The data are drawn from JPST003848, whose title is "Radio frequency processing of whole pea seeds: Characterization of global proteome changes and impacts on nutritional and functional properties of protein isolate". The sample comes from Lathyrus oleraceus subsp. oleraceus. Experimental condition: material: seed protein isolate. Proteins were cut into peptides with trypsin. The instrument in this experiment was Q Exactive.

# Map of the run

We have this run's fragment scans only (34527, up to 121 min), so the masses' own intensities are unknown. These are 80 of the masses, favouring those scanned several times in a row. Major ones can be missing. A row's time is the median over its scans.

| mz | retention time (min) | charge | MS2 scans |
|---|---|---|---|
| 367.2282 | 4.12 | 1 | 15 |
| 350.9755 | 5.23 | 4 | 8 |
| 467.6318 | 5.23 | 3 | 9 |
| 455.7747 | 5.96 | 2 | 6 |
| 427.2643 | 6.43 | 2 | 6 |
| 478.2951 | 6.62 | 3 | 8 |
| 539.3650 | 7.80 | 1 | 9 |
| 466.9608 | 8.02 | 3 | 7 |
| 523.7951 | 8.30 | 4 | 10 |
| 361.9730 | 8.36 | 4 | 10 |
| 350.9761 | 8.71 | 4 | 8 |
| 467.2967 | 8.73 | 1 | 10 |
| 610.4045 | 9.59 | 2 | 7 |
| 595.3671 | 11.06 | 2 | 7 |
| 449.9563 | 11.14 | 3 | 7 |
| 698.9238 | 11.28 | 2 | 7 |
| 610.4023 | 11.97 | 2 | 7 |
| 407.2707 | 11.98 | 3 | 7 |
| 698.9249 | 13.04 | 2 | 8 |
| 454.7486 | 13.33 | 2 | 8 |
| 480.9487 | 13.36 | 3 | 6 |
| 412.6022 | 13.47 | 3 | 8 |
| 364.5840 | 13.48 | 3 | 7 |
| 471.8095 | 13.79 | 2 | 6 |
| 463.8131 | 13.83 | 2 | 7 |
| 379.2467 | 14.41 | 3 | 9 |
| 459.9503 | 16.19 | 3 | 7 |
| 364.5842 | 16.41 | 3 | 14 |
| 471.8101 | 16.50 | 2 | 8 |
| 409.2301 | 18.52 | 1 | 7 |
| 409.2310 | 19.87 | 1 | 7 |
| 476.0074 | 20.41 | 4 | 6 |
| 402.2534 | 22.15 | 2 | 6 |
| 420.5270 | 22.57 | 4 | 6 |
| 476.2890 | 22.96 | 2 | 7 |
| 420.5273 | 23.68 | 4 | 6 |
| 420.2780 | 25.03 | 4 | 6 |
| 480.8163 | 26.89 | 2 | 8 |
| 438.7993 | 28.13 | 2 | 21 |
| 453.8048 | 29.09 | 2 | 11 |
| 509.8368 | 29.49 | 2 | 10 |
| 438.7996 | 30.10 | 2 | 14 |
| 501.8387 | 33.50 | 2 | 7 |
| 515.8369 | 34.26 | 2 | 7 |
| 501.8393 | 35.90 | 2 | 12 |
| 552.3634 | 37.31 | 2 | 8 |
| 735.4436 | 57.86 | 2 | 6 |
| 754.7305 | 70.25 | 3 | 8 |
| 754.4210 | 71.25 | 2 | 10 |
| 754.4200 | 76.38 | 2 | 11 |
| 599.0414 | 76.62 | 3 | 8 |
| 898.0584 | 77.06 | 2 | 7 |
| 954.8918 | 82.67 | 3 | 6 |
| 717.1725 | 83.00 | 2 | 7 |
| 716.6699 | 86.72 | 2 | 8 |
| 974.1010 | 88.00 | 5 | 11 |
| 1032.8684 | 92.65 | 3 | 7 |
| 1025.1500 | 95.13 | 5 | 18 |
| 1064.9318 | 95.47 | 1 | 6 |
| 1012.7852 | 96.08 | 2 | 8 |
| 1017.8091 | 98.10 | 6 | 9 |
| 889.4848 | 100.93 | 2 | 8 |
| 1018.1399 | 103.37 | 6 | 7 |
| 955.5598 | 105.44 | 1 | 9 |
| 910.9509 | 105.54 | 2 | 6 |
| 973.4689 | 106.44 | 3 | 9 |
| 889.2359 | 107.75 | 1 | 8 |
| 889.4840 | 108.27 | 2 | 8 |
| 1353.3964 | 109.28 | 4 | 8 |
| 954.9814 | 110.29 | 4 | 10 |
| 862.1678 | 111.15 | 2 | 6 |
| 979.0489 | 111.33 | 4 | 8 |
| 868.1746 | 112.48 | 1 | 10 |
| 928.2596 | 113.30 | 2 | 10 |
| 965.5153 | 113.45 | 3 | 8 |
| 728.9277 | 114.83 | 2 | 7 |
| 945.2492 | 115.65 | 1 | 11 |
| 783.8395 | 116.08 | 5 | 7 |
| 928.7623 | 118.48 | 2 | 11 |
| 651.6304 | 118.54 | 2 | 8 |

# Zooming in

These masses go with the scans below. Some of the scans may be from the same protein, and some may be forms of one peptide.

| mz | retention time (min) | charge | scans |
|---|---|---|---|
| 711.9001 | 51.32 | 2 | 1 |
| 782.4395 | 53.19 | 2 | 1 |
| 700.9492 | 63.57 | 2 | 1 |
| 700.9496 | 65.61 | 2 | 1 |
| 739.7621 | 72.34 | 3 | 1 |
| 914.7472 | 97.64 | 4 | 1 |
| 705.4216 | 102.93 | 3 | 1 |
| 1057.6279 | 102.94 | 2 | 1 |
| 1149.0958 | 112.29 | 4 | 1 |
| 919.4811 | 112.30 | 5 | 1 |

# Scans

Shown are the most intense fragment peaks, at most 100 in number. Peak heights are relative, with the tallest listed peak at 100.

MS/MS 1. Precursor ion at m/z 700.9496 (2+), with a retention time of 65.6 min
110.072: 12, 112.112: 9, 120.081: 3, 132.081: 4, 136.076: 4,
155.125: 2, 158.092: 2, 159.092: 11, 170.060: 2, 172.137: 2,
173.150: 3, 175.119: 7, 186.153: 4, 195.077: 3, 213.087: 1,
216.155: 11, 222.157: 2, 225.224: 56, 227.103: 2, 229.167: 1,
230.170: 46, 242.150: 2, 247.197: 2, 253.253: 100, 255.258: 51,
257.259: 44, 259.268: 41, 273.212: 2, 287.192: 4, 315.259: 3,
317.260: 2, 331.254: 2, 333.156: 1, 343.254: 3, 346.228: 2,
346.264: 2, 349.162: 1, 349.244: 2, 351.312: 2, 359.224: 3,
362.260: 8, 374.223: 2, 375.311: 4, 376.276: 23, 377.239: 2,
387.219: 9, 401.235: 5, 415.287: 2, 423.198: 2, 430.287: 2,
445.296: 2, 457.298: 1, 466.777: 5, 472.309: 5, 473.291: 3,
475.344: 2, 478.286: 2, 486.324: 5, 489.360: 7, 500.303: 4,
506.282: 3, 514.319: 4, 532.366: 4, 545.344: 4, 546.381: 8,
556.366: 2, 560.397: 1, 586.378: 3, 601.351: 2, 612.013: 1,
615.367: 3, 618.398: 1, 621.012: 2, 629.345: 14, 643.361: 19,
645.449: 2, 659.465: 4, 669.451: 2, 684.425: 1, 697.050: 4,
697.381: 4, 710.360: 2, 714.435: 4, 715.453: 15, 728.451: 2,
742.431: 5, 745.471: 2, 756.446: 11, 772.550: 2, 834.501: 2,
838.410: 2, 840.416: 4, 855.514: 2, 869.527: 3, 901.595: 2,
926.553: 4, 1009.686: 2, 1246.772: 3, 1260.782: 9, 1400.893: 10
Best candidate: [TMT6plex]-GNVELLGLK[TMT6plex] (tentative, 40%); or other (tentative, 60%)
Fragment annotation: {"intact tag": 230.170, "y1": 376.276, "b4": 629.345, "parent": 1400.893, "y3": 546.381, "y2": 489.360, "b2": 401.235, "b5": 742.431, "a3": 472.309, "a5": 714.435, "b1": 287.192, "b3": 500.303, "y4": 659.465, "a4": 601.351, "y5": 772.550, "b6": 855.514, "y6": 901.595}

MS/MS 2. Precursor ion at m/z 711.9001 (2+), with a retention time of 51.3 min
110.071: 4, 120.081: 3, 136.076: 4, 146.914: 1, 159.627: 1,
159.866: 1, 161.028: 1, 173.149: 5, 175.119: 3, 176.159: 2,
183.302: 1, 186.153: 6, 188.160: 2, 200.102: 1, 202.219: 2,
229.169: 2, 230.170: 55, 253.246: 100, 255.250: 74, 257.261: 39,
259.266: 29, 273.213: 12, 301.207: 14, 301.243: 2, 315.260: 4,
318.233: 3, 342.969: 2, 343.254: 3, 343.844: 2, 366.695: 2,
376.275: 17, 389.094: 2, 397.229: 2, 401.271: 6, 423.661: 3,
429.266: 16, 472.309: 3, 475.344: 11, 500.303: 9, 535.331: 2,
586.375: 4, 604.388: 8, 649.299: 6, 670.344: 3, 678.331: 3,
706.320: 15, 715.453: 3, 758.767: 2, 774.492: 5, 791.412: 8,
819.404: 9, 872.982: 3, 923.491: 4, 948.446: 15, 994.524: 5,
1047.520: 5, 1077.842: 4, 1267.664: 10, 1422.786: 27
Best candidate: [+229.1629]-AQAC[+45.9877]GIEVK[+229.1629] (fairly confident, 90%)
Fragment annotation: {"intact tag": 230.170, "parent": 1422.786, "y1": 376.275, "b2": 429.266, "b5": 706.320, "b7": 948.446, "b1": 301.207, "a1": 273.213, "y2": 475.344, "b6": 819.404, "b3": 500.303, "a6": 791.412, "y3": 604.388, "a2": 401.271, "b4": 649.299, "y7": 994.524, "y5": 774.492, "b8": 1047.520, "y6": 923.491, "y3-H2O": 586.375, "a3": 472.309, "a5": 678.331}

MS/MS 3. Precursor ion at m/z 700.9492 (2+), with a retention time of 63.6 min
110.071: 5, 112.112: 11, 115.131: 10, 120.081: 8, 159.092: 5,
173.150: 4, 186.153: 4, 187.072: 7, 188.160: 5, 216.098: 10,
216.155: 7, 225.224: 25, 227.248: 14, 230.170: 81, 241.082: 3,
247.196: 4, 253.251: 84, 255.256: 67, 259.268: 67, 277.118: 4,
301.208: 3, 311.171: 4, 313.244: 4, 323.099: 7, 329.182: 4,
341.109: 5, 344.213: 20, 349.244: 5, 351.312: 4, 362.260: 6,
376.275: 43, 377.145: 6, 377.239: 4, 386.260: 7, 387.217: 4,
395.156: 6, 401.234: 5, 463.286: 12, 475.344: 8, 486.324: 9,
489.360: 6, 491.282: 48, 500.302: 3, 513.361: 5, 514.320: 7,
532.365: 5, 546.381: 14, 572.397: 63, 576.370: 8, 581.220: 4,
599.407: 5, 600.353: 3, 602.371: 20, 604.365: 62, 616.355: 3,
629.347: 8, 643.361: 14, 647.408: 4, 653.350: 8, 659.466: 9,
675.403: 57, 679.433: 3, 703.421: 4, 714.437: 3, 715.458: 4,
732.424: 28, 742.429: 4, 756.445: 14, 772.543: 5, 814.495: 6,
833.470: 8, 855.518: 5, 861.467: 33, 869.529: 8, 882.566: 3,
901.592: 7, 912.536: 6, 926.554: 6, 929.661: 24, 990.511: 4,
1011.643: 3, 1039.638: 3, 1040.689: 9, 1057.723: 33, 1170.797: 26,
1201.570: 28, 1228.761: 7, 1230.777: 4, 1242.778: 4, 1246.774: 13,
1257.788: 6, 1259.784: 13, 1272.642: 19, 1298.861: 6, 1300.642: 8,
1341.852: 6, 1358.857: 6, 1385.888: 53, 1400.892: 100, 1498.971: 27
Best candidate: [TMT6plex]-GNVELLGLK[TMT6plex] (tentative, 40%); or other (tentative, 60%)
Fragment annotation: {"parent": 1400.892, "intact tag": 230.170, "y1": 376.275, "y3": 546.381, "y4": 659.466, "b4": 629.347, "y6": 901.592, "b7": 912.536, "y2": 489.360, "y5": 772.543, "b6": 855.518, "b2": 401.234, "b5": 742.429, "b3": 500.302, "a5": 714.437}

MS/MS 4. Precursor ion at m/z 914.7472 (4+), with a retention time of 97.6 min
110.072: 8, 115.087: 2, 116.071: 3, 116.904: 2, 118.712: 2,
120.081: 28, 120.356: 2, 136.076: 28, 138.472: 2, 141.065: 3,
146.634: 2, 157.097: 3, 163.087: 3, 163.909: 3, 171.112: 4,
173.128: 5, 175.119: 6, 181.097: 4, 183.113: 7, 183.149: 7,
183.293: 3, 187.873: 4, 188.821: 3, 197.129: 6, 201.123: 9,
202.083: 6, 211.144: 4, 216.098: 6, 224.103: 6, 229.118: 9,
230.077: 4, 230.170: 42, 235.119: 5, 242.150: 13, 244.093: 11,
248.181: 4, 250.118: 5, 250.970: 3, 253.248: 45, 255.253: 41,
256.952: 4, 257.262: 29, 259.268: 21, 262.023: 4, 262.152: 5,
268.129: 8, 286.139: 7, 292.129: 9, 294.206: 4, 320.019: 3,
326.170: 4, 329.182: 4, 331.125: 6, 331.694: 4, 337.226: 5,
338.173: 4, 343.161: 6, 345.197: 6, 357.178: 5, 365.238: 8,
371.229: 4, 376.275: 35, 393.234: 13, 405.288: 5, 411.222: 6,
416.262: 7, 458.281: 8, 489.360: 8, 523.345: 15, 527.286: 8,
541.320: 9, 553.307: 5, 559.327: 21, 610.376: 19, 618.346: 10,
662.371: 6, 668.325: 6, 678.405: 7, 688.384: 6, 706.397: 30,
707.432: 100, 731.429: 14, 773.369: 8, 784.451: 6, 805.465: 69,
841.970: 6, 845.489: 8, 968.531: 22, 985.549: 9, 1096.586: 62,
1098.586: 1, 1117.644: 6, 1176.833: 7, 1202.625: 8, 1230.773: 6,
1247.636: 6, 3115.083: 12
Best candidate: [TMT6plex]-DITFVYQPTSIQILSNEIDVGDGTIPSFK[TMT6plex] (fairly confident, 90%)
Fragment annotation: {"y4": 707.432, "b5": 805.465, "b7": 1096.586, "intact tag": 230.170, "y1": 376.275, "b4": 706.397, "Imm-F": 120.081, "Imm-Y": 136.076, "b6": 968.531, "b3": 559.327, "y3": 610.376, "y2": 523.345, "IQ internal": 242.150, "NE internal": 244.093, "SI internal": 201.123, "YQ internal": 292.129, "ID internal": 229.118, "b3-H2O": 541.320, "PTS-H2O internal": 268.129, "PTSIQ internal": 527.286, "b2": 458.281, "a4": 678.405, "IP-CO internal": 183.149, "PTS internal": 286.139, "SI-H2O internal": 183.113, "SN internal": 202.083, "b4-H2O": 688.384, "NE-CO internal": 216.098, "SNE internal": 331.125, "b1": 345.197, "NEI internal": 357.178, "SI-CO internal": 173.128, "SIQ internal": 329.182, "GDG internal": 230.077, "IP internal": 211.144, "VG internal": 157.097}

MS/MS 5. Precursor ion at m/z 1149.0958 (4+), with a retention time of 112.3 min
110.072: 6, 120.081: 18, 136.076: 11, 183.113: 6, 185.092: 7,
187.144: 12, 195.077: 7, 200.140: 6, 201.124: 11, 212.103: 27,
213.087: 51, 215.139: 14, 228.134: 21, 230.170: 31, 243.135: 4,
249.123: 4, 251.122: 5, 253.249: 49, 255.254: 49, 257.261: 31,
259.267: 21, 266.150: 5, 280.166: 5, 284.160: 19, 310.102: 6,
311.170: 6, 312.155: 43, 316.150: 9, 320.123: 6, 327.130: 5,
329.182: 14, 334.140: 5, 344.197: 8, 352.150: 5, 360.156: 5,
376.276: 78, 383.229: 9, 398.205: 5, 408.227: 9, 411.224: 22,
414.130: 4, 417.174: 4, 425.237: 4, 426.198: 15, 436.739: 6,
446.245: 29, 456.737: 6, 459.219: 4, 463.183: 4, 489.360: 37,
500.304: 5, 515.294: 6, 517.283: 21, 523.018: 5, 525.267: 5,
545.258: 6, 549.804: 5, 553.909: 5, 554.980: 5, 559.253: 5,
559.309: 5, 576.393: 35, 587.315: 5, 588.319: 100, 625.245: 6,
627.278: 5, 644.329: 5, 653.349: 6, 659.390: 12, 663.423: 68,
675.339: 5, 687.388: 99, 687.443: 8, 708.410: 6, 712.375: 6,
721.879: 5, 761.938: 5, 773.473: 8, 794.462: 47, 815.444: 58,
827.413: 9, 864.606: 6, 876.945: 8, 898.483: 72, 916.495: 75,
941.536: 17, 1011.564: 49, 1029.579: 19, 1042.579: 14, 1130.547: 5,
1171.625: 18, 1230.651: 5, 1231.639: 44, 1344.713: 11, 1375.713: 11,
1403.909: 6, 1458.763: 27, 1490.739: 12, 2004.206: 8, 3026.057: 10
Best candidate: [TMT6plex]-TDAAVQTLSDINPDVVLESYTLNITTVDGFETFMSSLK[TMT6plex] (confident, 99%)
Fragment annotation: {"b4": 588.319, "b5": 687.388, "y1": 376.276, "b7": 916.495, "b7-H2O": 898.483, "y4": 663.423, "b6": 815.444, "PD internal": 213.087, "b8-H2O": 1011.564, "y5": 794.462, "b10": 1231.639, "PDV internal": 312.155, "y2": 489.360, "y3": 576.393, "intact tag": 230.170, "b2": 446.245, "b12": 1458.763, "NP internal": 212.103, "PDVV internal": 411.224, "b3": 517.283, "VQ internal": 228.134, "b8": 1029.579, "y8": 1171.625, "Imm-F": 120.081, "y6": 941.536, "NPDV internal": 426.198, "y7": 1042.579, "TL internal": 215.139, "VQT internal": 329.182, "TL-CO internal": 187.144, "a5": 659.390, "y11": 1490.739, "LS internal": 201.124, "Imm-Y": 136.076, "y10": 1375.713, "b11": 1344.713, "LSD internal": 316.150, "PD-CO internal": 185.092, "LS-H2O internal": 183.113, "VQT-H2O internal": 311.170, "VQ-CO internal": 200.140, "DGF internal": 320.123, "PDVVLE internal": 653.349, "SYT internal": 352.150, "GFE internal": 334.140, "NPD internal": 327.130, "LE internal": 243.135, "TF internal": 249.123}

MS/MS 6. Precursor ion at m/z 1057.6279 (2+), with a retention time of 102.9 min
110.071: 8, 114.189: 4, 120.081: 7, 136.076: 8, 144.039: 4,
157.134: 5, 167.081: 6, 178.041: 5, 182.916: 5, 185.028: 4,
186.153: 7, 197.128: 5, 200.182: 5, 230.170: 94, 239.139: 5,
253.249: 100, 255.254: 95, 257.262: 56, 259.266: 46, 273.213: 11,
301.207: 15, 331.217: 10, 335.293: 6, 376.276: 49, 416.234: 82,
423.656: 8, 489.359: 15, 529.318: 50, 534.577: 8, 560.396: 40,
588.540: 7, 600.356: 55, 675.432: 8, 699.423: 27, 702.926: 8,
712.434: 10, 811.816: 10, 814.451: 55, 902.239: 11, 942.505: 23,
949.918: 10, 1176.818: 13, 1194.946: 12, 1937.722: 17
Best candidate: [TMT6plex]-ADLAVDQAISILDALK[TMT6plex] (confident, 99%)
Fragment annotation: {"intact tag": 230.170, "b2": 416.234, "b4": 600.356, "b6": 814.451, "b3": 529.318, "y1": 376.276, "y3": 560.396, "b5": 699.423, "b7": 942.505, "b1": 301.207, "y2": 489.359, "a1": 273.213}

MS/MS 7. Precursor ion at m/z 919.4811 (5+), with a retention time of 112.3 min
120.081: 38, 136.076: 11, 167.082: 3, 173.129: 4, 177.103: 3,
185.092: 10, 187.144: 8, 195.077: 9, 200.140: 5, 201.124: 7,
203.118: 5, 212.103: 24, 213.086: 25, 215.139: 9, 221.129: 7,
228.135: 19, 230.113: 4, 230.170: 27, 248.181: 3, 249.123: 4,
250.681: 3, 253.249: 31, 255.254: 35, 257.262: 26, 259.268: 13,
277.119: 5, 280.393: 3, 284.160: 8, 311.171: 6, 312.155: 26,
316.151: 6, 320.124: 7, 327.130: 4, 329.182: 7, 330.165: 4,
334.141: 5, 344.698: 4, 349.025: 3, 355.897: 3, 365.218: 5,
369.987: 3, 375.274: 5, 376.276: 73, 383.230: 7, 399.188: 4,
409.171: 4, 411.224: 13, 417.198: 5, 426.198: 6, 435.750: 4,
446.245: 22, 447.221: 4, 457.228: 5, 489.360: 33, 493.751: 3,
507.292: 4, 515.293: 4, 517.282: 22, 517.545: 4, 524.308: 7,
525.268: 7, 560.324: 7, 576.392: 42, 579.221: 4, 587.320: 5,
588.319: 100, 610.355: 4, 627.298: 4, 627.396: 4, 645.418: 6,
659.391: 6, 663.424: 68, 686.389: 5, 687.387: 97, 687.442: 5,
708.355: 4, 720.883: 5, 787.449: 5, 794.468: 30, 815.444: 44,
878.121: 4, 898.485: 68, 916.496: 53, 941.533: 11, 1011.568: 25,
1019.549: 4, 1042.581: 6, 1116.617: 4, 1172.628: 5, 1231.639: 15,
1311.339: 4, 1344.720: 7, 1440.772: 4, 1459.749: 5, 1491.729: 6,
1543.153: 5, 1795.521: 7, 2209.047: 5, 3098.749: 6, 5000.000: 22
Same neutral mass as scan 5, at another charge and at about the same time. Recurring here: that scan's b11, y1, y2, y3, y4, y5, y6 and y7.
Best candidate: [TMT6plex]-TDAAVQTLSDINPDVVLESYTLNITTVDGFETFMSSLK[TMT6plex] (fairly confident, 90%)
Fragment annotation: {"b4": 588.319, "b5": 687.387, "y1": 376.276, "b7-H2O": 898.485, "y4": 663.424, "b7": 916.496, "b6": 815.444, "y3": 576.392, "Imm-F": 120.081, "y2": 489.360, "y5": 794.468, "intact tag": 230.170, "PDV internal": 312.155, "b8-H2O": 1011.568, "PD internal": 213.086, "NP internal": 212.103, "b2": 446.245, "b3": 517.282, "VQ internal": 228.135, "b10": 1231.639, "PDVV internal": 411.224, "y6": 941.533, "Imm-Y": 136.076, "PD-CO internal": 185.092, "TL internal": 215.139, "TL-CO internal": 187.144, "a4": 560.324, "LS internal": 201.124, "VQT internal": 329.182, "b11": 1344.720, "PDVVL internal": 524.308, "DGF internal": 320.124, "TF-CO internal": 221.129, "NPDV internal": 426.198, "y4-H2O": 645.418, "a5": 659.391, "LSD internal": 316.151, "y7": 1042.581, "VQT-H2O internal": 311.171, "FE internal": 277.119, "GFE internal": 334.141, "TLSD internal": 417.198, "VQ-CO internal": 200.140, "a6": 787.449, "TF internal": 249.123, "b9": 1116.617, "LS-CO internal": 173.129, "LES internal": 330.165, "QT internal": 230.113, "NPD internal": 327.130}

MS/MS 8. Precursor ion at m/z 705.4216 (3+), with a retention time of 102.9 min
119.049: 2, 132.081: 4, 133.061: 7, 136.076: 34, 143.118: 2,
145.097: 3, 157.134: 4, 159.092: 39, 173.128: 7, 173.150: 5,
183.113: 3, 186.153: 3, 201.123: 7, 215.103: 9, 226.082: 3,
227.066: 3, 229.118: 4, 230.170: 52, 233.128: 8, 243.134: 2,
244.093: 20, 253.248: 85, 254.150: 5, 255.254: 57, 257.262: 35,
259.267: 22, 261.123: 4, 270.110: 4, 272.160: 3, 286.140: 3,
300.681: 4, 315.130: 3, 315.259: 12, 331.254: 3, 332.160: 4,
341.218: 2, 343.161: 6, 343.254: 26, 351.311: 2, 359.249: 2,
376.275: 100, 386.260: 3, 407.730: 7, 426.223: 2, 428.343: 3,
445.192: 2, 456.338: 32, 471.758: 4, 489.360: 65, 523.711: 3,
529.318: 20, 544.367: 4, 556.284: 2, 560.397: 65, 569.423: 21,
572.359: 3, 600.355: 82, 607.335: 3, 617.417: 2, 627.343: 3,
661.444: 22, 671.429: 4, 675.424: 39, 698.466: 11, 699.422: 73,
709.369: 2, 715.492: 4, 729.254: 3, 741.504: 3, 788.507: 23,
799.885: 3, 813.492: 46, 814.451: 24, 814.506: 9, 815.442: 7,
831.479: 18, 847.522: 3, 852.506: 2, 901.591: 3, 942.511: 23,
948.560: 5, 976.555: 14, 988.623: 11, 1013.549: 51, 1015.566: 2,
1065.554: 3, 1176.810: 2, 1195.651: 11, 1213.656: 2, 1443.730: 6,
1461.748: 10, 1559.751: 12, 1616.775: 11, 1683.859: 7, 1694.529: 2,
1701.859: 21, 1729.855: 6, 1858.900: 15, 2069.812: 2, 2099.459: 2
Same neutral mass as scan 6, at another charge and at about the same time. The peaks in common include scan 6's b3, b4, b5, b6, b7, y1, y2 and y3.
Best candidate: [TMT6plex]-ADLAVDQAISILDALK[TMT6plex] (confident, 99%)
Fragment annotation: {"y1": 376.275, "b4": 600.355, "b5": 699.422, "y3": 560.397, "y2": 489.360, "intact tag": 230.170, "b8": 1013.549, "y4": 675.424, "b6": 814.451, "b7": 942.511, "y5": 788.507, "DQ internal": 244.093, "b3": 529.318, "y7": 988.623, "b10-H2O": 1195.651, "VD internal": 215.103, "IS internal": 201.123, "IS-CO internal": 173.128, "VDQ internal": 343.161, "AIS-H2O internal": 254.150, "a5": 671.429, "DL internal": 229.118, "AVD internal": 286.140, "DQA internal": 315.130, "y6": 901.591, "IS-H2O internal": 183.113, "AIS internal": 272.160, "a4": 572.359, "b10": 1213.656, "y1-NH3": 359.249}

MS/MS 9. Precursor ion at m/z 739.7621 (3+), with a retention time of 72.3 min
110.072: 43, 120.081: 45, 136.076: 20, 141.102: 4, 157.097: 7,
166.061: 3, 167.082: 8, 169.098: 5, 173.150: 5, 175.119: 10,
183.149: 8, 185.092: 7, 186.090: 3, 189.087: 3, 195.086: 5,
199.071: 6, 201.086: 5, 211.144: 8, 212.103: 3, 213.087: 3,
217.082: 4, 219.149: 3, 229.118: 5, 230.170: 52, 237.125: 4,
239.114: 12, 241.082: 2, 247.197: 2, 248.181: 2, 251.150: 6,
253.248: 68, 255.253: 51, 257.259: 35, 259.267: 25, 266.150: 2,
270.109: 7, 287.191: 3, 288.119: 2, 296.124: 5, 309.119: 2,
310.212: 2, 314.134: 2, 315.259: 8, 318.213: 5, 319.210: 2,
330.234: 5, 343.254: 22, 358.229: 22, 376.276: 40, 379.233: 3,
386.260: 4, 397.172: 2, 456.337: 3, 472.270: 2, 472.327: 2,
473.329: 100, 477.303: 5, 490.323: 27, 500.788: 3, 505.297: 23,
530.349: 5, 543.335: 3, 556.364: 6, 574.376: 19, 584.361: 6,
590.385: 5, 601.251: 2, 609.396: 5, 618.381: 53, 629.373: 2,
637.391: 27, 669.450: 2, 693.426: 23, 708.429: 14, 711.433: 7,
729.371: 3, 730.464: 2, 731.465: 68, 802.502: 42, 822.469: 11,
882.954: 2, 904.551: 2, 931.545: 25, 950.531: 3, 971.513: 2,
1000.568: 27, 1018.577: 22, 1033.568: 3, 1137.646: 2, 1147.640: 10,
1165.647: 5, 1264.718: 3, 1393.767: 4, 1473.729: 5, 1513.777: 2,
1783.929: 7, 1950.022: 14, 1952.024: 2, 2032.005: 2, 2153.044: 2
Best candidate: [TMT6plex]-QFLLAESFVEIHTPK[TMT6plex] (confident, 99%)
Fragment annotation: {"y2": 473.329, "b4": 731.465, "b3": 618.381, "intact tag": 230.170, "Imm-F": 120.081, "Imm-H": 110.072, "b5": 802.502, "y1": 376.276, "b7-H2O": 1000.568, "b6": 931.545, "y4-H2O": 693.426, "b2": 505.297, "b1": 358.229, "b7": 1018.577, "y3": 574.376, "HT internal": 239.114, "b8-H2O": 1147.640, "y4": 711.433, "AES-H2O internal": 270.109, "ES-H2O internal": 199.071, "IH internal": 251.150, "y3-H2O": 556.364, "a1": 330.234, "a3": 590.385, "VE internal": 229.118, "AE internal": 201.086, "a2": 477.303, "b8": 1165.647, "ES internal": 217.082, "b10": 1393.767, "b9": 1264.718, "ES-CO internal": 189.087, "a8": 1137.646, "AES internal": 288.119}
Probable co-eluting peptide: [TMT6plex]-IFFANQTYLPSETPAPLVHYREEELNNLR, 5+, precursor 738.99. Ions: y1 175.119, b2 490.323, y5 629.373, b3 637.391, b4 708.429, b5 822.469, b6 950.531, y16 1950.022

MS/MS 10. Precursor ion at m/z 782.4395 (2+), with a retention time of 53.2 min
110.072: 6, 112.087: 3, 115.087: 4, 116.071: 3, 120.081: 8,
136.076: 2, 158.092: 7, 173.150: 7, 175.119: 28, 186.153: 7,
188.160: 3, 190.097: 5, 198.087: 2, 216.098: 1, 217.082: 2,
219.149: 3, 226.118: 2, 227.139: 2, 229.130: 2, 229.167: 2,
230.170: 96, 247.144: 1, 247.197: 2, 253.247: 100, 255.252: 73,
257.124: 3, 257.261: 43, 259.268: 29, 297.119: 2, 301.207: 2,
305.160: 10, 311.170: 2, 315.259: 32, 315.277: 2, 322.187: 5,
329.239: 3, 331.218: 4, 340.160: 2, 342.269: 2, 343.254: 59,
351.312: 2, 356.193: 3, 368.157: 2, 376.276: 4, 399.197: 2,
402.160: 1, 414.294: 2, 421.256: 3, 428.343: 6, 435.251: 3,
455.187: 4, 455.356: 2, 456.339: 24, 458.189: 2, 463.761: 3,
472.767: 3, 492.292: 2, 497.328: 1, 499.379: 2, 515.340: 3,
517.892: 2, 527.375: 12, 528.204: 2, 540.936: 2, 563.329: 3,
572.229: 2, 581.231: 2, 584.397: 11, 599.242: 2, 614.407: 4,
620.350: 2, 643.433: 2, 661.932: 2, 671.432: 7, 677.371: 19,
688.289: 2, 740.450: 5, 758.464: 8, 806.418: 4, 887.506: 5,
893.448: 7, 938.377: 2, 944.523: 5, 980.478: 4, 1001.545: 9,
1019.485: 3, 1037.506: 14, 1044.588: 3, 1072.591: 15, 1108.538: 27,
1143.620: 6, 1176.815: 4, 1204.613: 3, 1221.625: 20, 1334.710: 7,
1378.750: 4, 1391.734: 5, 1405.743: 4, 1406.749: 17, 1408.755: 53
Best candidate: [TMT6plex]-LIAGSSEGGAAVFR (confident, 99%)
Fragment annotation: {"intact tag": 230.170, "b1": 343.254, "a1": 315.259, "y1": 175.119, "y12": 1108.538, "b2": 456.339, "y13": 1221.625, "y7": 677.371, "b10": 1072.591, "y11": 1037.506, "b3": 527.375, "b4": 584.397, "y2-NH3": 305.160, "b9": 1001.545, "Imm-F": 120.081, "b6": 758.464, "b5": 671.432, "y1-NH3": 158.092, "y9": 893.448, "b11": 1143.620, "a2": 428.343, "b7": 887.506, "b6-H2O": 740.450, "b8": 944.523, "y2": 322.187, "y10": 980.478, "y8": 806.418, "a10": 1044.588, "y3": 421.256, "GGAA internal": 257.124, "Imm-R-NH3": 112.087, "y11-H2O": 1019.485, "y5": 563.329, "y4": 492.292, "y6": 620.350, "AGS-H2O internal": 198.087, "a3": 499.379, "a5": 643.433, "AGS internal": 216.098}

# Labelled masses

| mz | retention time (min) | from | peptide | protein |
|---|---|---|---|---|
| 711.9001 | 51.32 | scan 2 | [+229.1629]-AQAC[+45.9877]GIEVK[+229.1629] | aspartate--tRNA ligase (A0A9D4W273) |
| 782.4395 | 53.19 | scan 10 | [TMT6plex]-LIAGSSEGGAAVFR | aspartate--tRNA ligase (A0A9D4W273) |
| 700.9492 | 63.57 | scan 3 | [TMT6plex]-GNVELLGLK[TMT6plex] (only a guess) | - |
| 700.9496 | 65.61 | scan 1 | [TMT6plex]-GNVELLGLK[TMT6plex] (only a guess) | - |
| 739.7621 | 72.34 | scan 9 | [TMT6plex]-QFLLAESFVEIHTPK[TMT6plex] | aspartate--tRNA ligase (A0A9D4W273) |
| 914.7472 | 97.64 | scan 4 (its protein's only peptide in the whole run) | [TMT6plex]-DITFVYQPTSIQILSNEIDVGDGTIPSFK[TMT6plex] | Late embryogenesis abundant protein LEA-2 subgroup domain-containing protein (A0A9D4X7W9) (rests on one peptide) |
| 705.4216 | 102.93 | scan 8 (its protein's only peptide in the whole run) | [TMT6plex]-ADLAVDQAISILDALK[TMT6plex] | Glabrous enhancer-binding protein-like DBD domain-containing protein (A0A9D4WS63) (rests on one peptide) |
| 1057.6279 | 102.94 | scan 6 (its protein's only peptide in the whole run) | [TMT6plex]-ADLAVDQAISILDALK[TMT6plex] | Glabrous enhancer-binding protein-like DBD domain-containing protein (A0A9D4WS63) (rests on one peptide) |
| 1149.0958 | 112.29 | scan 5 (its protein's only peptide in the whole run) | [TMT6plex]-TDAAVQTLSDINPDVVLESYTLNITTVDGFETFMSSLK[TMT6plex] | Ubiquitin-like modifier-activating enzyme 5 (A0A9D5ADZ1) (rests on one peptide) |
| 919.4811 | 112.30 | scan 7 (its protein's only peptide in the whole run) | [TMT6plex]-TDAAVQTLSDINPDVVLESYTLNITTVDGFETFMSSLK[TMT6plex] | Ubiquitin-like modifier-activating enzyme 5 (A0A9D5ADZ1) (rests on one peptide) |

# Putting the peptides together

- Scans 2, 9 and 10: 3 peptides of aspartate--tRNA ligase (KIW84_060721, A0A9D4W273). These scans cover residues 245-273 and 479-487 of its 538 residues.